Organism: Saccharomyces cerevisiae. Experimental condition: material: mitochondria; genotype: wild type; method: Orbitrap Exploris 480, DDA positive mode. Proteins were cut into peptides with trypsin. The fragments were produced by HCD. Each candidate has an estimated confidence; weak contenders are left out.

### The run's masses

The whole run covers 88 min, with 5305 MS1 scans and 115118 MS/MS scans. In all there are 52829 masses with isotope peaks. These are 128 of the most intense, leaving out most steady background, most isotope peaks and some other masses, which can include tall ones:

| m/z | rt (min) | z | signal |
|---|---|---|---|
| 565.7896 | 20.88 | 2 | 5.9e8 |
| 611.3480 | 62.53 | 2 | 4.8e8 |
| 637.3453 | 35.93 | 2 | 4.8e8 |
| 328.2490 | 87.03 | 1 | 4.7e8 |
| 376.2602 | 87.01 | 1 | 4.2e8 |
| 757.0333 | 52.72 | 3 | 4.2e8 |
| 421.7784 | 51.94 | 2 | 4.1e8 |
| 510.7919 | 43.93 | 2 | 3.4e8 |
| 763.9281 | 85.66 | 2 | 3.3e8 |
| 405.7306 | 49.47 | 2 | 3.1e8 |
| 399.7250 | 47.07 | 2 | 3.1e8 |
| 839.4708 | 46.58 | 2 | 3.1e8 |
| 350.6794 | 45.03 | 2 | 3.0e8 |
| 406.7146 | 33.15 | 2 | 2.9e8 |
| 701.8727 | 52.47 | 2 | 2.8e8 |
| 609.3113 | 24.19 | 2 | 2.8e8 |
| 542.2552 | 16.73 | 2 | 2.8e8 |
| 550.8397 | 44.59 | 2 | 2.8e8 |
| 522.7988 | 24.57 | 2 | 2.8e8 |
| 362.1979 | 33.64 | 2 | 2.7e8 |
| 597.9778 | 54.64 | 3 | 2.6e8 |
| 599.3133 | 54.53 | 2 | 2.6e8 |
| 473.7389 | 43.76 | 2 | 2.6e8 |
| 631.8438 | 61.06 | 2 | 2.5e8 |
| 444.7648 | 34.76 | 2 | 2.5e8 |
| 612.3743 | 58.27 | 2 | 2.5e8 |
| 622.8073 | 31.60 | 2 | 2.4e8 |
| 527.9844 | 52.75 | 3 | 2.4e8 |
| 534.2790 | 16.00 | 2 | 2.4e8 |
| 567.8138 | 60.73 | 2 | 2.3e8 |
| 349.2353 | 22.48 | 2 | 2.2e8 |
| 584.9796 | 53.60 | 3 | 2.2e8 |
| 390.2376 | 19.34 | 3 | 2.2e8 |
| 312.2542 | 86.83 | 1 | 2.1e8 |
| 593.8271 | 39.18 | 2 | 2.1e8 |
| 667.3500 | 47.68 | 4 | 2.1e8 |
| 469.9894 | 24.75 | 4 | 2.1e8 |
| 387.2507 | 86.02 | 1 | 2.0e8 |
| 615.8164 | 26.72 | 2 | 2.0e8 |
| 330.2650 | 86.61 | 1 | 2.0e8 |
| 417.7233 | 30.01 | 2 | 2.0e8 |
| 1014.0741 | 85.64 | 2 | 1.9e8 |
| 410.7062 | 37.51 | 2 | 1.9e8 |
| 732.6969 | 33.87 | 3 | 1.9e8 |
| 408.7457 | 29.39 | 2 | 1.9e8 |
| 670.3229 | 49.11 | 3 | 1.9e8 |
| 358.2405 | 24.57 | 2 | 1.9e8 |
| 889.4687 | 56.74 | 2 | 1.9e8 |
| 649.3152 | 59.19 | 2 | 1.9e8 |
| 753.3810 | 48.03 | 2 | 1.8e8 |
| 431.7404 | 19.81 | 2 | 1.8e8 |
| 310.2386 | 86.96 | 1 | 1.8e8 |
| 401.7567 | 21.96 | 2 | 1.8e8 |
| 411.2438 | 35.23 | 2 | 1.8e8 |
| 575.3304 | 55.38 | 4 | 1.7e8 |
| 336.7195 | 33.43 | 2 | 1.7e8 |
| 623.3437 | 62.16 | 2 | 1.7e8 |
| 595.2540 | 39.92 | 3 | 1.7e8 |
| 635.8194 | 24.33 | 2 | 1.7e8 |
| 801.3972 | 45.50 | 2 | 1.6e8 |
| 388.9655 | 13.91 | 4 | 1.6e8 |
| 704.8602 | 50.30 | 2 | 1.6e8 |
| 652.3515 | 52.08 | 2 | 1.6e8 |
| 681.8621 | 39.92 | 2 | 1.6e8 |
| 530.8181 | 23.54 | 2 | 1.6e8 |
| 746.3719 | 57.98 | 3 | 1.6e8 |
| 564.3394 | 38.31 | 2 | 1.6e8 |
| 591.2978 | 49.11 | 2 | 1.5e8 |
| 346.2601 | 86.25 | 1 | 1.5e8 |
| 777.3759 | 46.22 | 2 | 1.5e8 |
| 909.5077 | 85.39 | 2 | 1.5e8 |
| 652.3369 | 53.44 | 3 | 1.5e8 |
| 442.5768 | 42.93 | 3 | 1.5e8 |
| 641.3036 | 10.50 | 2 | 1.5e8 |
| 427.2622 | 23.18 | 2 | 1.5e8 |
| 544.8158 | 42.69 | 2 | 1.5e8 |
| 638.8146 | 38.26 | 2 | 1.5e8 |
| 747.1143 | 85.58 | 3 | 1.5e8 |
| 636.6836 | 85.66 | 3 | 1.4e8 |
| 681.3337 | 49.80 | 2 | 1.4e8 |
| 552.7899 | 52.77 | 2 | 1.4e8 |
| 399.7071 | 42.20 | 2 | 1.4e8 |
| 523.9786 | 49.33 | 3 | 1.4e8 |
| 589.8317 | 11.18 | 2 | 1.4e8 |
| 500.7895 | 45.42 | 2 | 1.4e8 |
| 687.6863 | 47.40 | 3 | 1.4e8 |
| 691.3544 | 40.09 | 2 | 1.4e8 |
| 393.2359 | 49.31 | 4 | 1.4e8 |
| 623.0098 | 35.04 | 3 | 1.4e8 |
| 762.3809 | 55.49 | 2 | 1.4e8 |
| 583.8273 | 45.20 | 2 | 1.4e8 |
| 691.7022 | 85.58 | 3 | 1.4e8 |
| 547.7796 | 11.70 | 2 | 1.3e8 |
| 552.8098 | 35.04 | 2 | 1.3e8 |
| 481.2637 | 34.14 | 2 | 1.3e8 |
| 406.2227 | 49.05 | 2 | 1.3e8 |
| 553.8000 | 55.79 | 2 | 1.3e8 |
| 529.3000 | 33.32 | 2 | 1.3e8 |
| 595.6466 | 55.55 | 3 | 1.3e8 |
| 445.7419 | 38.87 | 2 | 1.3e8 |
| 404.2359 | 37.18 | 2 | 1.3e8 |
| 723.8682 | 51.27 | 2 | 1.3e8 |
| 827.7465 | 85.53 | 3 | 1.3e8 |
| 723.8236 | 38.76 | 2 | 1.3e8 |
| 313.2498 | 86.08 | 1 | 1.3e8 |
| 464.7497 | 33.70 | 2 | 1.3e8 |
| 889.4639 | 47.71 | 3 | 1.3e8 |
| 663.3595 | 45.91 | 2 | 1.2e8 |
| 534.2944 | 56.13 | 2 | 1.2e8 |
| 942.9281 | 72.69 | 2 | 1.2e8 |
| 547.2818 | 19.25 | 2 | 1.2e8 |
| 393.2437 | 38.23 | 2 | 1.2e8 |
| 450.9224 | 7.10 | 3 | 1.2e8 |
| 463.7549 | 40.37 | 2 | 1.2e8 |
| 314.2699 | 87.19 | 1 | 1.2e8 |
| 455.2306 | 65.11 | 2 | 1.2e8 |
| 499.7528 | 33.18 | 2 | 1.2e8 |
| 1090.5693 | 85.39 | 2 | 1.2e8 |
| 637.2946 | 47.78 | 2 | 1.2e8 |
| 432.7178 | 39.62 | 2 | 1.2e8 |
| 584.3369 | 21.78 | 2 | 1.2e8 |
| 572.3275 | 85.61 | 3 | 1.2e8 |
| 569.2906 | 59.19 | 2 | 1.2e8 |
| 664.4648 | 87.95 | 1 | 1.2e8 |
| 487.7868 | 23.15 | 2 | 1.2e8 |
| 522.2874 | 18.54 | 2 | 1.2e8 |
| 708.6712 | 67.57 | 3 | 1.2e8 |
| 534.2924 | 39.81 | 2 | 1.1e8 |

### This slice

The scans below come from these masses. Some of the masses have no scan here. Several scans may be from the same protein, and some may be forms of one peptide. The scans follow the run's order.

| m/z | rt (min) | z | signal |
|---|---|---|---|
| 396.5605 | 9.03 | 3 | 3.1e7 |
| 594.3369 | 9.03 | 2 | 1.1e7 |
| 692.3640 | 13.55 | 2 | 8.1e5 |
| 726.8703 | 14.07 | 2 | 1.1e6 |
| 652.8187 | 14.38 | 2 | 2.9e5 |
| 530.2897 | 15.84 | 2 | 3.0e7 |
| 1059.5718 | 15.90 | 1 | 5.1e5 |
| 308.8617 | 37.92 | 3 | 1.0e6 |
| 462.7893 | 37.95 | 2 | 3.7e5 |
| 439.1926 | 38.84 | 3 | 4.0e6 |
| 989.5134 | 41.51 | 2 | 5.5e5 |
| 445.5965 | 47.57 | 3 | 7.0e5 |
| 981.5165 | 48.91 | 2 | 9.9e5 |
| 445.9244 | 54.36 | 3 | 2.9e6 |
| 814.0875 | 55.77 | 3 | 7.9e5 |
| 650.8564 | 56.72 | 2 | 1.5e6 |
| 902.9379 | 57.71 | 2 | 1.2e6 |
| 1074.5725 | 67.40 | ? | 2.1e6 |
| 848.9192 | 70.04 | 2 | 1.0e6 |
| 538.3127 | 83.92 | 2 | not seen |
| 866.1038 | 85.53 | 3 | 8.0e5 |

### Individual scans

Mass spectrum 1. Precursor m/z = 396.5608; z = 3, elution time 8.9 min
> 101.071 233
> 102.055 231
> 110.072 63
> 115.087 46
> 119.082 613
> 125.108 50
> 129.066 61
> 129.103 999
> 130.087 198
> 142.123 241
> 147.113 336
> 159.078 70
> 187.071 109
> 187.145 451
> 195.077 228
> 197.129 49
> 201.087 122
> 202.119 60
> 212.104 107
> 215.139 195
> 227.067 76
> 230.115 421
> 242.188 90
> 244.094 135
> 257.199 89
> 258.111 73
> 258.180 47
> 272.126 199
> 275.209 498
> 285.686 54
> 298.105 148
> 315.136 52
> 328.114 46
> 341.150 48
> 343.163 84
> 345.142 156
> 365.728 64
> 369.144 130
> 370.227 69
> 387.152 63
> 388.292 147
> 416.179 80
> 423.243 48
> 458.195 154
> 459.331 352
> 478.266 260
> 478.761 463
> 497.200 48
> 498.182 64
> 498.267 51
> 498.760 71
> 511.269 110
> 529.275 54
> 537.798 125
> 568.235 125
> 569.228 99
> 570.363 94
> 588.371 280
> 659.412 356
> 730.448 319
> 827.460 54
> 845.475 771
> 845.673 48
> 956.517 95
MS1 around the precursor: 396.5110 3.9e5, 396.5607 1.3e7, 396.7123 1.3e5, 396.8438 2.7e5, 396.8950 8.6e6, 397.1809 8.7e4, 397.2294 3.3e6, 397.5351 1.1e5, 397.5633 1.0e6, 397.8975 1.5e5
Peak assignments: 101.071 -> immonium Q | 102.055 -> immonium E | 129.103 -> y1-H2O | 130.087 -> y1-NH3 | 147.113 -> y1 | 159.078 -> internal DA-CO | 187.071 -> internal DA | 187.145 -> a2 | 197.129 -> b2-H2O | 201.087 -> internal AE | 202.119 -> internal TQ-CO | 212.104 -> internal TQ-H2O | 215.139 -> b2 | 230.115 -> internal TQ | 242.188 -> internal IK | 244.094 -> internal QD | 257.199 -> y2-H2O | 258.111 -> internal DAA | 258.180 -> y2-NH3 | 272.126 -> internal AAE | 275.209 -> y2 | 285.686 -> y5-H2O^2 | 343.163 -> internal AAEA | 345.142 -> internal TQD | 365.728 -> y7^2 | 387.152 -> internal DAAE | 388.292 -> y3 | 416.179 -> internal TQDA | 423.243 -> y8^2 | 459.331 -> y4 | 478.266 -> y9-H2O^2 | 478.761 -> y9-NH3^2 | 537.798 -> y10^2 | 570.363 -> y5-H2O | 588.371 -> y5 | 659.412 -> y6 | 730.448 -> y7 | 827.460 -> y8-H2O | 845.475 -> y8 | 956.517 -> y9-NH3
Rank 1: ITQDAAEAIKK - firm, 99%
Source protein: Isocitrate dehydrogenase [NADP], mitochondrial (IDP1, P21954)

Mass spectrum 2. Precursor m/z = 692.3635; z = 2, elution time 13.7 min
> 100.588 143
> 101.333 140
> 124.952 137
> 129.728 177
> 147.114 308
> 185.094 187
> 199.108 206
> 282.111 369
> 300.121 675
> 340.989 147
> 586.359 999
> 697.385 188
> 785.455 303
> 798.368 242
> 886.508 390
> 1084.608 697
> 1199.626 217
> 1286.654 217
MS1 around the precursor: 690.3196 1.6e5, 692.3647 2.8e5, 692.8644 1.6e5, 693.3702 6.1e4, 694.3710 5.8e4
Peak assignments: 147.114 -> y1 | 185.094 -> b2 | 199.108 -> internal PT | 282.111 -> b3-H2O | 300.121 -> b3 | 586.359 -> y5 | 785.455 -> y7 | 798.368 -> b8 | 886.508 -> y8 | 1084.608 -> y10 | 1199.626 -> y11
Rank 1: PSDPTTAQPQTLK - firm, 99%
Source protein: Isocitrate dehydrogenase [NADP], mitochondrial (IDP1, P21954)

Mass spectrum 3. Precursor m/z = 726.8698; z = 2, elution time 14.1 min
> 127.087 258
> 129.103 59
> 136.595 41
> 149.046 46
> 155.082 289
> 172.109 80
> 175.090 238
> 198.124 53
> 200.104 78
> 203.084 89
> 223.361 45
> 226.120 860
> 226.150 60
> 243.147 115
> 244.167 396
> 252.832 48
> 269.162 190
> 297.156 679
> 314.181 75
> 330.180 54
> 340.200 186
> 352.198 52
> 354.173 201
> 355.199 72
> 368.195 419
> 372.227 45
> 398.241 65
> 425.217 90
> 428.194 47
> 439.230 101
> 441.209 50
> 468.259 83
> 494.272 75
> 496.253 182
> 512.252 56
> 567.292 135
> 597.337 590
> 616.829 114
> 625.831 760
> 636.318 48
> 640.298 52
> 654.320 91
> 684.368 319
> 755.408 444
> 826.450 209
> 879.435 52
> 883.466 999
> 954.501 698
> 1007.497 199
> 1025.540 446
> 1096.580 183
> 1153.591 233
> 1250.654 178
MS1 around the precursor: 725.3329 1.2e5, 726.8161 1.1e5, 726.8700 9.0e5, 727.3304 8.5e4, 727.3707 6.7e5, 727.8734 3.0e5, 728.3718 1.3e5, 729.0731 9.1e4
Peak assignments: 127.087 -> internal PG-CO | 129.103 -> y1-H2O | 155.082 -> internal PG | 175.090 -> a2 | 198.124 -> internal PQ-CO | 200.104 -> internal GAA | 203.084 -> b2 | 226.120 -> internal PQ | 244.167 -> y2 | 297.156 -> internal PGAA | 355.199 -> y3-NH3 | 368.195 -> internal PGAAA | 372.227 -> y3 | 425.217 -> internal PGAAAG | 428.194 -> b5 | 441.209 -> internal SPQQ | 597.337 -> y5 | 616.829 -> y14-H2O^2 | 625.831 -> y14^2 | 684.368 -> y6 | 755.408 -> y7 | 826.450 -> y8 | 883.466 -> y9 | 954.501 -> y10 | 1025.540 -> y11 | 1096.580 -> y12 | 1153.591 -> y13 | 1250.654 -> y14
Rank 1: AMPGAAAGAASPQQPK - firm, 99%
Source protein: Mitochondrial import receptor subunit TOM6 (TOM6, P33448)

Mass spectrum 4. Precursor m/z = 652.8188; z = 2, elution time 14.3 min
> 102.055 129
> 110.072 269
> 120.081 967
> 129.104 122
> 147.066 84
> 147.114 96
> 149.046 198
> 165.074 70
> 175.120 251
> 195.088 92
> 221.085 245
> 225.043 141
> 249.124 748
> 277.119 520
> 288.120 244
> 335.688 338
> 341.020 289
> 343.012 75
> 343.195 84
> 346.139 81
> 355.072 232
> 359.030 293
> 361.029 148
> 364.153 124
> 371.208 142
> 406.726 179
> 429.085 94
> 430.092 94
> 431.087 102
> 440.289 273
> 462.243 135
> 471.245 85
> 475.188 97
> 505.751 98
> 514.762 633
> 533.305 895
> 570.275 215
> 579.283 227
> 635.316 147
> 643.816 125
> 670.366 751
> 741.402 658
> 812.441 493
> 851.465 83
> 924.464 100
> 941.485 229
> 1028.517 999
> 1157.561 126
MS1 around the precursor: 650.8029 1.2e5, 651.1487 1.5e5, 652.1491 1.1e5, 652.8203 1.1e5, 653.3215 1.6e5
Peak assignments: 102.055 -> immonium E | 110.072 -> immonium H | 120.081 -> immonium F | 175.120 -> y1 | 195.088 -> internal HG | 249.124 -> a2 | 277.119 -> b2 | 288.120 -> internal SEA | 335.688 -> y6^2 | 346.139 -> b3-H2O | 364.153 -> b3 | 371.208 -> y7^2 | 406.726 -> y8^2 | 462.243 -> y9-H2O^2 | 471.245 -> y9^2 | 475.188 -> b4-H2O | 505.751 -> y10-H2O^2 | 514.762 -> y10^2 | 533.305 -> y5 | 570.275 -> y11-H2O^2 | 579.283 -> y11^2 | 643.816 -> precursor-H2O^2 | 670.366 -> y6 | 741.402 -> y7 | 812.441 -> y8 | 924.464 -> y9-NH3 | 941.485 -> y9 | 1028.517 -> y10 | 1157.561 -> y11
Rank 1: FESEAAHGTVTR - firm, 99%
Source protein: Isocitrate dehydrogenase [NADP], mitochondrial (IDP1, P21954) (or a close relative)

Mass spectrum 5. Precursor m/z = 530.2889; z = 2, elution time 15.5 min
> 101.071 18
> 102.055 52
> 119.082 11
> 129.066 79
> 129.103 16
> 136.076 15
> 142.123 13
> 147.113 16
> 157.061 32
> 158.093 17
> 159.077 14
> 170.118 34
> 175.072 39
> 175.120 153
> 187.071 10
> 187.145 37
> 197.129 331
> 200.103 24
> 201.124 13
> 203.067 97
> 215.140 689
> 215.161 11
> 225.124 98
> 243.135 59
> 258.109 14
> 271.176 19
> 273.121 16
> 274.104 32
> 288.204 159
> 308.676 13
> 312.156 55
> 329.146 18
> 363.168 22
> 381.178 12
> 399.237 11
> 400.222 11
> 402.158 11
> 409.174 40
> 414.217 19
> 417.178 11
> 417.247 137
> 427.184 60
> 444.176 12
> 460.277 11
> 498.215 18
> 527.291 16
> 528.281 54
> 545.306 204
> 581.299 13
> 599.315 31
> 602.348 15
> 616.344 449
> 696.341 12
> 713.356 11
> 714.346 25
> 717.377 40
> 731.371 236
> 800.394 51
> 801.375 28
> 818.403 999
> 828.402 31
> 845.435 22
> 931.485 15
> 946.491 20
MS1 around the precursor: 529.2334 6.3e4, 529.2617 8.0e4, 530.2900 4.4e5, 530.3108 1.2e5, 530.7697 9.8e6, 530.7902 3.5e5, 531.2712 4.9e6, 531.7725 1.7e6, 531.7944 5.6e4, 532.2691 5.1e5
Against scan 1, the neutral mass is about 128.10 Da lighter. Shared peaks include that scan's b2 and y1. Moved by the same mass: scan 1's y5 to 460.277 (y4 here), y7 to 602.348 (y6 here), y8 to 717.377 (y7 here).
Peak assignments: 101.071 -> immonium Q | 102.055 -> immonium E | 129.103 -> y1-H2O | 147.113 -> y1 | 187.145 -> a2 | 197.129 -> b2-H2O | 215.140 -> b2 | 258.109 -> internal DAA | 414.217 -> y8-H2O^2 | 460.277 -> y4 | 602.348 -> y6 | 717.377 -> y7 | 828.402 -> y8-NH3 | 845.435 -> y8 | 946.491 -> y9
Rank 1: ITQDAAEAIK - firm, 99%
Source protein: Isocitrate dehydrogenase [NADP], mitochondrial (IDP1, P21954)
Likely co-fragmented peptide: EISDAQEIR, 2+, precursor 530.77. Ions: 175.120 -> y1 | 243.135 -> b2 | 288.204 -> y2 | 417.247 -> y3 | 545.306 -> y4 | 616.344 -> y5 | 731.371 -> y6 | 818.403 -> y7 | 931.485 -> y8

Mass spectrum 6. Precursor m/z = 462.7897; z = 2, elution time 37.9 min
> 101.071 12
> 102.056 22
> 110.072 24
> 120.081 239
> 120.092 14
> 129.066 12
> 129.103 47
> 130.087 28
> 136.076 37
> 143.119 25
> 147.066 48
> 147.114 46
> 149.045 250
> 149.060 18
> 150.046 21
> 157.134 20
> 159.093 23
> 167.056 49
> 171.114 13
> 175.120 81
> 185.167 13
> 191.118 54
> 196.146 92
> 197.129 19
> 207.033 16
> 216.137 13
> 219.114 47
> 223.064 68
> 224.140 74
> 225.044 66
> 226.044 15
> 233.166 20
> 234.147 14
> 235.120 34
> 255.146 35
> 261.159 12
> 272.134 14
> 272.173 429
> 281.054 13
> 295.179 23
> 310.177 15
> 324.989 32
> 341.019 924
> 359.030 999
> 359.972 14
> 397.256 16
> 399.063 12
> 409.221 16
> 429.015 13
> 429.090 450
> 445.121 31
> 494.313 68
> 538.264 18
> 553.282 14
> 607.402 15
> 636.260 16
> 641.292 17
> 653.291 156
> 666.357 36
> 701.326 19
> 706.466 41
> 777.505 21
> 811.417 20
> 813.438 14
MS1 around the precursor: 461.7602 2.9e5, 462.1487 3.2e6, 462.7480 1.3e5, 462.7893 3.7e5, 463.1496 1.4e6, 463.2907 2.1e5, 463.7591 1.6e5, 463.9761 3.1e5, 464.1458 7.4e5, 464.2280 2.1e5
Peak assignments: 110.072 -> immonium H | 120.081 -> immonium F | 129.103 -> y1-H2O | 130.087 -> y1-NH3 | 147.114 -> y1 | 191.118 -> a2 | 219.114 -> b2 | 397.256 -> y3 | 494.313 -> y4 | 607.402 -> y5 | 706.466 -> y6 | 777.505 -> y7
Rank 1: FAVLPHLK - good, 90%
Source protein: Amino-acid acetyltransferase, mitochondrial (ARG2, P40360)

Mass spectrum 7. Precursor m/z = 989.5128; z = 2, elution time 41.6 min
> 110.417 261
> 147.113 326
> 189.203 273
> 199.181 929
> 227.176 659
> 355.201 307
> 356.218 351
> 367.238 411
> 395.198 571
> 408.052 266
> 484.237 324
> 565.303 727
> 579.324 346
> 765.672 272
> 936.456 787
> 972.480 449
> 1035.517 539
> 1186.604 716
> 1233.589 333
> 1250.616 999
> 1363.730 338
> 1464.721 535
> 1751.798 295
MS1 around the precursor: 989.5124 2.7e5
Peak assignments: 147.113 -> y1 | 199.181 -> a2 | 227.176 -> b2 | 356.218 -> b3 | 395.198 -> y3 | 565.303 -> y5 | 936.456 -> y8 | 1035.517 -> y9 | 1186.604 -> y11-CH4SO | 1233.589 -> y11-NH3 | 1250.616 -> y11
Rank 1: ILESATLNTVQQDGIM[Oxidation]TK - firm, 99%
Source protein: Isocitrate dehydrogenase [NADP], mitochondrial (IDP1, P21954)

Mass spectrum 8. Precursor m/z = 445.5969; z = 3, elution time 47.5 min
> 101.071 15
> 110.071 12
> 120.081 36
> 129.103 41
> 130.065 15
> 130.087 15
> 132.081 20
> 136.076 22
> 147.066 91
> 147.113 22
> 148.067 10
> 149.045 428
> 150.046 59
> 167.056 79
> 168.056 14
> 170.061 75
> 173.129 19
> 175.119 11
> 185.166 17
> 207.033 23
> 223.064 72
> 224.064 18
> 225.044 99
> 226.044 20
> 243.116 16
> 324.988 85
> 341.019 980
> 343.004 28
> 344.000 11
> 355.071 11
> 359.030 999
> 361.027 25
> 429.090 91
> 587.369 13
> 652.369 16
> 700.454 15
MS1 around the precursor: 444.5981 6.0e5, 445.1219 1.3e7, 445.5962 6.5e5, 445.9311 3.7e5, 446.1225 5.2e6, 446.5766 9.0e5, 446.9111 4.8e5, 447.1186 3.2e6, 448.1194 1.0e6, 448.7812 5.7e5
Peak assignments: 110.071 -> immonium H | 175.119 -> y1 | 185.166 -> a2 | 587.369 -> y4 | 700.454 -> y5
Rank 1: IVNNGHLLWIR - good, 90%
Source protein: ATPase synthesis protein 25, mitochondrial (ATP25, Q03153)

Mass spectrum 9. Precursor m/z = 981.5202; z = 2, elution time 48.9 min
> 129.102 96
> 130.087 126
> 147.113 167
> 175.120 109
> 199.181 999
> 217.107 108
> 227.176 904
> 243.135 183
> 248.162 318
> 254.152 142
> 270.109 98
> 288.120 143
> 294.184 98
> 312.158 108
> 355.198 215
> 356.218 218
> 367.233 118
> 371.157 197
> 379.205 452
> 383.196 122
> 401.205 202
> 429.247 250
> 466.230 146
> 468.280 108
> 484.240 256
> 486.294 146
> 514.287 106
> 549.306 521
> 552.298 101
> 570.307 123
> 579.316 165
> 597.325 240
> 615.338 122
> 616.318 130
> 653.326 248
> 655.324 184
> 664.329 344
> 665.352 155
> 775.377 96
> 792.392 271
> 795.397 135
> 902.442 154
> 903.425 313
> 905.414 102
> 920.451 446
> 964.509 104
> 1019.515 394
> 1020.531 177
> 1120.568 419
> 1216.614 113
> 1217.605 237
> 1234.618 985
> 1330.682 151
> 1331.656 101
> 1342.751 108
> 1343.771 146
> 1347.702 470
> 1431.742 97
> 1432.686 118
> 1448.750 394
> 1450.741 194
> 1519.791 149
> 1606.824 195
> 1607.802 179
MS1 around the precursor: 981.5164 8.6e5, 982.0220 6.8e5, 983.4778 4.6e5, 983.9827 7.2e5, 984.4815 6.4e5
Compared with scan 7, this peptide measures about 15.99 Da lighter. The peaks in common include scan 7's b2, b3 and y1. Shifted by that mass: scan 7's y3 to 379.205, y5 to 549.306, y8 to 920.451, y9 to 1019.515, y11 to 1234.618.
Peak assignments: 129.102 -> y1-H2O | 130.087 -> y1-NH3 | 147.113 -> y1 | 199.181 -> a2 | 227.176 -> b2 | 243.135 -> internal LE | 248.162 -> y2 | 270.109 -> internal ESA-H2O | 288.120 -> internal ESA | 356.218 -> b3 | 379.205 -> y3 | 401.205 -> internal LESA | 486.294 -> a5 | 514.287 -> b5 | 549.306 -> y5 | 597.325 -> b6-H2O | 615.338 -> b6 | 664.329 -> y6 | 665.352 -> y12-H2O^2 | 775.377 -> y7-NH3 | 792.392 -> y7 | 795.397 -> y15-NH3^2 | 902.442 -> y8-H2O | 903.425 -> y8-NH3 | 920.451 -> y8 | 1019.515 -> y9 | 1120.568 -> y10 | 1216.614 -> y11-H2O | 1217.605 -> y11-NH3 | 1234.618 -> y11 | 1330.682 -> y12-NH3 | 1347.702 -> y12 | 1431.742 -> y13-NH3 | 1448.750 -> y13 | 1519.791 -> y14 | 1606.824 -> y15
Rank 1: ILESATLNTVQQDGIMTK - firm, 99%
Source protein: Isocitrate dehydrogenase [NADP], mitochondrial (IDP1, P21954)

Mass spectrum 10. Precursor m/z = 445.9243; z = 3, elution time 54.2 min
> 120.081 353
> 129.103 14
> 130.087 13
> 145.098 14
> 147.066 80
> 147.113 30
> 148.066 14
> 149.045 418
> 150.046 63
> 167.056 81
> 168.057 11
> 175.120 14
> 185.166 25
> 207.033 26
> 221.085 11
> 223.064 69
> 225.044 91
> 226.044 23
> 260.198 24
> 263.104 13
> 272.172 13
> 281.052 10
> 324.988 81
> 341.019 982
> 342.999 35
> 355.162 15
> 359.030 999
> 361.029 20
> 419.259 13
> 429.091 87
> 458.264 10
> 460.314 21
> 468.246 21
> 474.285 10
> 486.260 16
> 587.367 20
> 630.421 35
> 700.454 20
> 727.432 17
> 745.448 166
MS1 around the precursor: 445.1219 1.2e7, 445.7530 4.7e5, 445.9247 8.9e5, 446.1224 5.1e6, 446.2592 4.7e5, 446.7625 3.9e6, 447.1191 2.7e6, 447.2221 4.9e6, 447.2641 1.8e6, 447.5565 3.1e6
Compared with scan 8, this peptide measures about 0.98 Da heavier. The peaks in common include scan 8's y1, y4 and y5.
Peak assignments: 175.120 -> y1 | 185.166 -> a2 | 419.259 -> y6^2 | 474.285 -> y3 | 587.367 -> y4 | 700.454 -> y5
Rank 1: IVNN[Deamidated]GHLLWIR - tentative, 50%; or IVN[Deamidated]NGHLLWIR - speculative, 15%; or anything else - speculative, 35%
The doubt is over which residue is modified.
Source protein: ATPase synthesis protein 25, mitochondrial (ATP25, Q03153), if the peptide is right

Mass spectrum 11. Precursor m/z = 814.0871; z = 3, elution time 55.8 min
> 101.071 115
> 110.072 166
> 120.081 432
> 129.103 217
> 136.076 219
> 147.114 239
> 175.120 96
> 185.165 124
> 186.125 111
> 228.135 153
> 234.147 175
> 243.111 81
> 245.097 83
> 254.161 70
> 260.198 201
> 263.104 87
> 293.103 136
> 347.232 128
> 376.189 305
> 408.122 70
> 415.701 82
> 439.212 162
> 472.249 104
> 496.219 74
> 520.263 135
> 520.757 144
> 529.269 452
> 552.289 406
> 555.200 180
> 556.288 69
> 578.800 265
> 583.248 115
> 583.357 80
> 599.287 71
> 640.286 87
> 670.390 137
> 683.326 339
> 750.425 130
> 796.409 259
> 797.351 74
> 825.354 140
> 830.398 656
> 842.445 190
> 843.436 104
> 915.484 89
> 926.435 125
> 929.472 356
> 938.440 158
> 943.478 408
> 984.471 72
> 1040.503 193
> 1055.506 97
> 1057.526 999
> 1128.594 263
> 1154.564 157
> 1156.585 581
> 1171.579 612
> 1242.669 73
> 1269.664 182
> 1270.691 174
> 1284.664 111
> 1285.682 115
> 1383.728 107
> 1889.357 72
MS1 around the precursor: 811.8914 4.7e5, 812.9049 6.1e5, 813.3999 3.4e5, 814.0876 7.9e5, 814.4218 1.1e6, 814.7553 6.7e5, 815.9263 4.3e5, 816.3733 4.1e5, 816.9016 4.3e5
Peak assignments: 101.071 -> immonium Q | 110.072 -> immonium H | 120.081 -> immonium F | 129.103 -> y1-H2O | 147.114 -> y1 | 228.135 -> internal IN | 234.147 -> y2 | 243.111 -> internal NQ | 254.161 -> b2 | 347.232 -> y3 | 415.701 -> b6^2 | 472.249 -> b7^2 | 520.263 -> b8-H2O^2 | 520.757 -> b8-NH3^2 | 529.269 -> b8^2 | 578.800 -> b9^2 | 583.357 -> y5 | 670.390 -> y6 | 683.326 -> b5 | 830.398 -> b6 | 842.445 -> y8 | 915.484 -> a7 | 926.435 -> b7-NH3 | 929.472 -> y9 | 943.478 -> b7 | 1040.503 -> b8-NH3 | 1057.526 -> b8 | 1128.594 -> a9 | 1154.564 -> y11-NH3 | 1156.585 -> b9 | 1171.579 -> y11 | 1269.664 -> b10 | 1284.664 -> y12 | 1383.728 -> b11
Rank 1: RPWNEFINVINQSGDSHVISK - firm, 99%
Source protein: ATPase synthesis protein 25, mitochondrial (ATP25, Q03153)

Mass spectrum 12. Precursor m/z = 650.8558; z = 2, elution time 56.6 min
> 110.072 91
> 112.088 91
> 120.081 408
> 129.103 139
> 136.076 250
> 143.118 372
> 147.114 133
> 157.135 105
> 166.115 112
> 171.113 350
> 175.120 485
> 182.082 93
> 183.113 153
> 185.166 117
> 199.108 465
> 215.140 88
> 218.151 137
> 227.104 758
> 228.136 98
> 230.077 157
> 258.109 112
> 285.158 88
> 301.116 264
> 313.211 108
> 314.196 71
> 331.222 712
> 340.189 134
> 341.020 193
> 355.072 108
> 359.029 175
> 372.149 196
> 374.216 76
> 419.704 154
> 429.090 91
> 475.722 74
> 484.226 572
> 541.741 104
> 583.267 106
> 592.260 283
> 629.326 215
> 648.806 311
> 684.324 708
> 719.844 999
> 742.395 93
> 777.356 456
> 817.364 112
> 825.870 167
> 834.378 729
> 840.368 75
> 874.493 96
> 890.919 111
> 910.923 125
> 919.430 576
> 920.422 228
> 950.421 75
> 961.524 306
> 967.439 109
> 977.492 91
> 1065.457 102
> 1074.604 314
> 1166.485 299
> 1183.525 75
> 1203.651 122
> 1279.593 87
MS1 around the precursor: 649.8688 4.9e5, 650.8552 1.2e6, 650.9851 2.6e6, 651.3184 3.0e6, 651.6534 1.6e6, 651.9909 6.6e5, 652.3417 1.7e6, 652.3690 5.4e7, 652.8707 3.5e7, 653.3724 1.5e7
Peak assignments: 129.103 -> y1-H2O | 147.114 -> y1 | 199.108 -> a2 | 218.151 -> y2 | 227.104 -> b2 | 340.189 -> b3 | 874.493 -> y8 | 961.524 -> y9 | 1074.604 -> y10 | 1203.651 -> y11
Rank 1: PELSSLDEVLAK - firm, 99%
Source protein: UPF0495 protein YPR010C-A (YPR010C-A, A5Z2X5)

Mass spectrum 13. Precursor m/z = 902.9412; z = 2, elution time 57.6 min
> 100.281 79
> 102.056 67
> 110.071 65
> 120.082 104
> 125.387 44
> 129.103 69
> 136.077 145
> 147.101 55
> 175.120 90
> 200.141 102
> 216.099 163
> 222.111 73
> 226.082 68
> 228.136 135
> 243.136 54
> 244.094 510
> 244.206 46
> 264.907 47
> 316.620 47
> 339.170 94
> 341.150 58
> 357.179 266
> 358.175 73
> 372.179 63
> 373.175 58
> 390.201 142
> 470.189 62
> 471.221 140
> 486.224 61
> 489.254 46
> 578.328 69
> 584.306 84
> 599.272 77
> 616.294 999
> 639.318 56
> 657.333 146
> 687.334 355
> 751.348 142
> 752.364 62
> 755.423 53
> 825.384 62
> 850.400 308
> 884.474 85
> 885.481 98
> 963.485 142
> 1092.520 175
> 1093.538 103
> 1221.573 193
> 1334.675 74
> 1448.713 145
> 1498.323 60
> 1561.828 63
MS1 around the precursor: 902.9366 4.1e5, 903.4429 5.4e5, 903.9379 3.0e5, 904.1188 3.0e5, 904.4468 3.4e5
Peak assignments: 102.056 -> immonium E | 129.103 -> y1-H2O | 136.077 -> immonium Y | 200.141 -> internal LN-CO | 216.099 -> a2 | 226.082 -> b2-H2O | 228.136 -> internal LN | 243.136 -> internal EL | 244.094 -> b2 | 339.170 -> b3-H2O | 341.150 -> internal PEN | 357.179 -> b3 | 372.179 -> internal LEE | 373.175 -> y3-NH3 | 390.201 -> y3 | 470.189 -> internal PENE | 471.221 -> b4 | 486.224 -> internal NLEE | 584.306 -> b5 | 599.272 -> y5-NH3 | 616.294 -> y5 | 687.334 -> y6 | 850.400 -> y7 | 963.485 -> y8 | 1092.520 -> y9 | 1221.573 -> y10 | 1448.713 -> y12
Rank 1: NELNLEELYAPENEK - firm, 99%
Source protein: ATPase synthesis protein 25, mitochondrial (ATP25, Q03153)

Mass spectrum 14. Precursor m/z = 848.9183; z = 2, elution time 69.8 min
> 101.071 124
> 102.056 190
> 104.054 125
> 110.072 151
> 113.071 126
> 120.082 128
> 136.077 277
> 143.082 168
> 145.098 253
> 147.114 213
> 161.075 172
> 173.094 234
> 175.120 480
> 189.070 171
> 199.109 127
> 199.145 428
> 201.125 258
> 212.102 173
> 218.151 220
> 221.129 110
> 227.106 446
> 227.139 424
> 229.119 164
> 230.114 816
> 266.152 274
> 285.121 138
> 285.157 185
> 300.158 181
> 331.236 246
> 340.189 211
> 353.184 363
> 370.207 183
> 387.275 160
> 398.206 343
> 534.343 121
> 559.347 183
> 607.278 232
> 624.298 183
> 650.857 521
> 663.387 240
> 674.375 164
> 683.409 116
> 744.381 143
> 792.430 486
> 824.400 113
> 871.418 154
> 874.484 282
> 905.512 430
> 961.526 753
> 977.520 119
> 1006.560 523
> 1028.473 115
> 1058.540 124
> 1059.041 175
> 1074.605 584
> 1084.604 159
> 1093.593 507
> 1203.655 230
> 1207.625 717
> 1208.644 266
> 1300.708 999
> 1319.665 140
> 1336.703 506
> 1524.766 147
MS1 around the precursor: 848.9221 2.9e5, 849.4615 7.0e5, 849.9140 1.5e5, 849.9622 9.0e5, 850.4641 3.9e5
Peak assignments: 102.056 -> immonium E | 104.054 -> immonium M | 120.082 -> immonium F | 145.098 -> a2 | 173.094 -> b2 | 175.120 -> y1 | 212.102 -> b3-H2O | 230.114 -> b3 | 387.275 -> y3 | 534.343 -> y4 | 663.387 -> y5 | 792.430 -> y6 | 905.512 -> y7 | 1006.560 -> y8 | 1093.593 -> y9 | 1207.625 -> y10 | 1319.665 -> y11-NH3
Rank 1: TAGMENSTLEEFLVR - firm, 99%
Source protein: ATPase synthesis protein 25, mitochondrial (ATP25, Q03153)

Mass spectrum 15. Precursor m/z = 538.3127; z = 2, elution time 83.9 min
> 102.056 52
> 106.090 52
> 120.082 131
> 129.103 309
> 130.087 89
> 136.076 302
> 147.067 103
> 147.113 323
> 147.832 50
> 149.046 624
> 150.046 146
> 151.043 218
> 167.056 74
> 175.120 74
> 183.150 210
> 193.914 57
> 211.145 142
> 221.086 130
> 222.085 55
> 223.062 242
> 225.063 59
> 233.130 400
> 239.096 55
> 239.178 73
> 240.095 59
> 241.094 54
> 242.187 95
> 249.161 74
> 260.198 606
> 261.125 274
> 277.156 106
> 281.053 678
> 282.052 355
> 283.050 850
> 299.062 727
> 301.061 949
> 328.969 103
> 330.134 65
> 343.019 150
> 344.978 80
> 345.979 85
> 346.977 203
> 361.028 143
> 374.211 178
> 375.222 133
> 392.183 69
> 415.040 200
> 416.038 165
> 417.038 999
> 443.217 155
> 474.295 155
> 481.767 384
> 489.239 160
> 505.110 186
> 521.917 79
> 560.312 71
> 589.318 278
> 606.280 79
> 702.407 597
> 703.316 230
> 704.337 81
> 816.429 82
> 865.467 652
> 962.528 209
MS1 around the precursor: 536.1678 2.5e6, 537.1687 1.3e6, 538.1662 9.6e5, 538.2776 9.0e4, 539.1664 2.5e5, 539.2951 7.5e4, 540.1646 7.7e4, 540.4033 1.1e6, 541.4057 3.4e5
Peak assignments: 129.103 -> y1-H2O | 130.087 -> y1-NH3 | 136.076 -> immonium Y | 147.113 -> y1 | 183.150 -> a2 | 211.145 -> b2 | 242.187 -> y2-H2O | 260.198 -> y2 | 330.134 -> internal DVD | 374.211 -> b3 | 375.222 -> y3 | 392.183 -> internal YLD | 443.217 -> internal LDVD | 474.295 -> y4 | 481.767 -> y8^2 | 489.239 -> internal PYLD | 589.318 -> y5 | 702.407 -> y6 | 816.429 -> b7 | 865.467 -> y7 | 962.528 -> y8
Rank 1: LPYLDVDLK - good, 90%
Source protein: Isocitrate dehydrogenase [NADP], mitochondrial (IDP1, P21954) (or a close relative)

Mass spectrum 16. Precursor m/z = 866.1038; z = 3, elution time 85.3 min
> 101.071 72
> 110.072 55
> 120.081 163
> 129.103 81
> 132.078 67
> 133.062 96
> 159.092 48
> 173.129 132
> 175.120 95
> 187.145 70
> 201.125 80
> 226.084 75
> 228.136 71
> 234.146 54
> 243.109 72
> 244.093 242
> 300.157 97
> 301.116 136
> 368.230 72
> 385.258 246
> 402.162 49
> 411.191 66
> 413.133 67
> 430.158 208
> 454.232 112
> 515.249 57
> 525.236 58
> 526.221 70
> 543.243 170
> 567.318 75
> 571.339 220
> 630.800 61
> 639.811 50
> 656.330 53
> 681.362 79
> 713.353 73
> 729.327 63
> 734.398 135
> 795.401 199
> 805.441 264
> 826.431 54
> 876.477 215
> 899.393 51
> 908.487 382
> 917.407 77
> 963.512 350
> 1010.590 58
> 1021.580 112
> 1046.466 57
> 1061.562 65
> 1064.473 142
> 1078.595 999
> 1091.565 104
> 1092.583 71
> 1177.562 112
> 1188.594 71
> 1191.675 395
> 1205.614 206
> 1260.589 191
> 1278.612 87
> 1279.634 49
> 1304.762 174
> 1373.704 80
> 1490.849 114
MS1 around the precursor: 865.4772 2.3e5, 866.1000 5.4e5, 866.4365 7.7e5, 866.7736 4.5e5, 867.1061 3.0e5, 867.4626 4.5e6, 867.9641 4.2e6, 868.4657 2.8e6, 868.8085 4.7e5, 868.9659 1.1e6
Peak assignments: 101.071 -> immonium Q | 110.072 -> immonium H | 120.081 -> immonium F | 159.092 -> immonium W | 173.129 -> a2 | 175.120 -> y1 | 201.125 -> b2 | 228.136 -> internal IN | 243.109 -> internal NQ | 368.230 -> y3-NH3 | 385.258 -> y3 | 571.339 -> y4 | 630.800 -> b11-H2O^2 | 639.811 -> b11^2 | 729.327 -> b6 | 734.398 -> y5 | 805.441 -> y6 | 876.477 -> y7 | 899.393 -> b8-H2O | 917.407 -> b8 | 963.512 -> y8 | 1046.466 -> b9-H2O | 1064.473 -> b9 | 1091.565 -> y9 | 1177.562 -> b10 | 1188.594 -> y10-NH3 | 1205.614 -> y10 | 1260.589 -> b11-H2O | 1278.612 -> b11
Rank 1: SLFDEHSTFLTINQSAAYWPLR - firm, 99%
Source protein: ATPase synthesis protein 25, mitochondrial (ATP25, Q03153)

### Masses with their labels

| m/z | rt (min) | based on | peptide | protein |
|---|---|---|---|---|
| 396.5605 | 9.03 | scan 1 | ITQDAAEAIKK | IDP1 |
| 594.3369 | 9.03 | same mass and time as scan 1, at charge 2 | ITQDAAEAIKK | IDP1 |
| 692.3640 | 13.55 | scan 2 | PSDPTTAQPQTLK | IDP1 |
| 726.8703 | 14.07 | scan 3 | AMPGAAAGAASPQQPK | TOM6 |
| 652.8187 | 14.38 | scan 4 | FESEAAHGTVTR | IDP1 (or a close relative) |
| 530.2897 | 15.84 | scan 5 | ITQDAAEAIK | IDP1 |
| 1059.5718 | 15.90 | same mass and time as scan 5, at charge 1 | ITQDAAEAIK | IDP1 |
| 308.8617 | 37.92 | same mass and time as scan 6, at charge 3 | FAVLPHLK | ARG2 |
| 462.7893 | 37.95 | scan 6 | FAVLPHLK | ARG2 |
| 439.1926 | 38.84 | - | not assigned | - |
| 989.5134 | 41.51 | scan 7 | ILESATLNTVQQDGIM[Oxidation]TK | IDP1 |
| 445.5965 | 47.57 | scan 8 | IVNNGHLLWIR | ATP25 |
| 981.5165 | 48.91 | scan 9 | ILESATLNTVQQDGIMTK | IDP1 |
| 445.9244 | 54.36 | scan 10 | IVNN[Deamidated]GHLLWIR (uncertain) | ATP25, if the peptide is right |
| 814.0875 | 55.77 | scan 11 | RPWNEFINVINQSGDSHVISK | ATP25 |
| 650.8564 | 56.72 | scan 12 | PELSSLDEVLAK | YPR010C-A |
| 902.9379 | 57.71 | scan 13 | NELNLEELYAPENEK | ATP25 |
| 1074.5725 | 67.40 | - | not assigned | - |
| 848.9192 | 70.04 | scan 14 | TAGMENSTLEEFLVR | ATP25 |
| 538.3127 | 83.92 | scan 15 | LPYLDVDLK | IDP1 (or a close relative) |
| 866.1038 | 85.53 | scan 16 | SLFDEHSTFLTINQSAAYWPLR | ATP25 |

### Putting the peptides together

- Scans 1, 2, 4, 5, 7, 9 and 15: 6 peptides of Isocitrate dehydrogenase [NADP], mitochondrial (IDP1, P21954). These scans cover residues 48-56, 72-82, 174-186, 320-331 and 375-392 of its 428 residues. 2 of the peptides could also come from a close relative.
- Scans 8, 11, 13, 14 and 16: 5 peptides of ATPase synthesis protein 25, mitochondrial (ATP25, Q03153). These scans cover residues 238-252, 357-378, 542-573 and 593-607 of its 612 residues. Scan 10 may belong here too.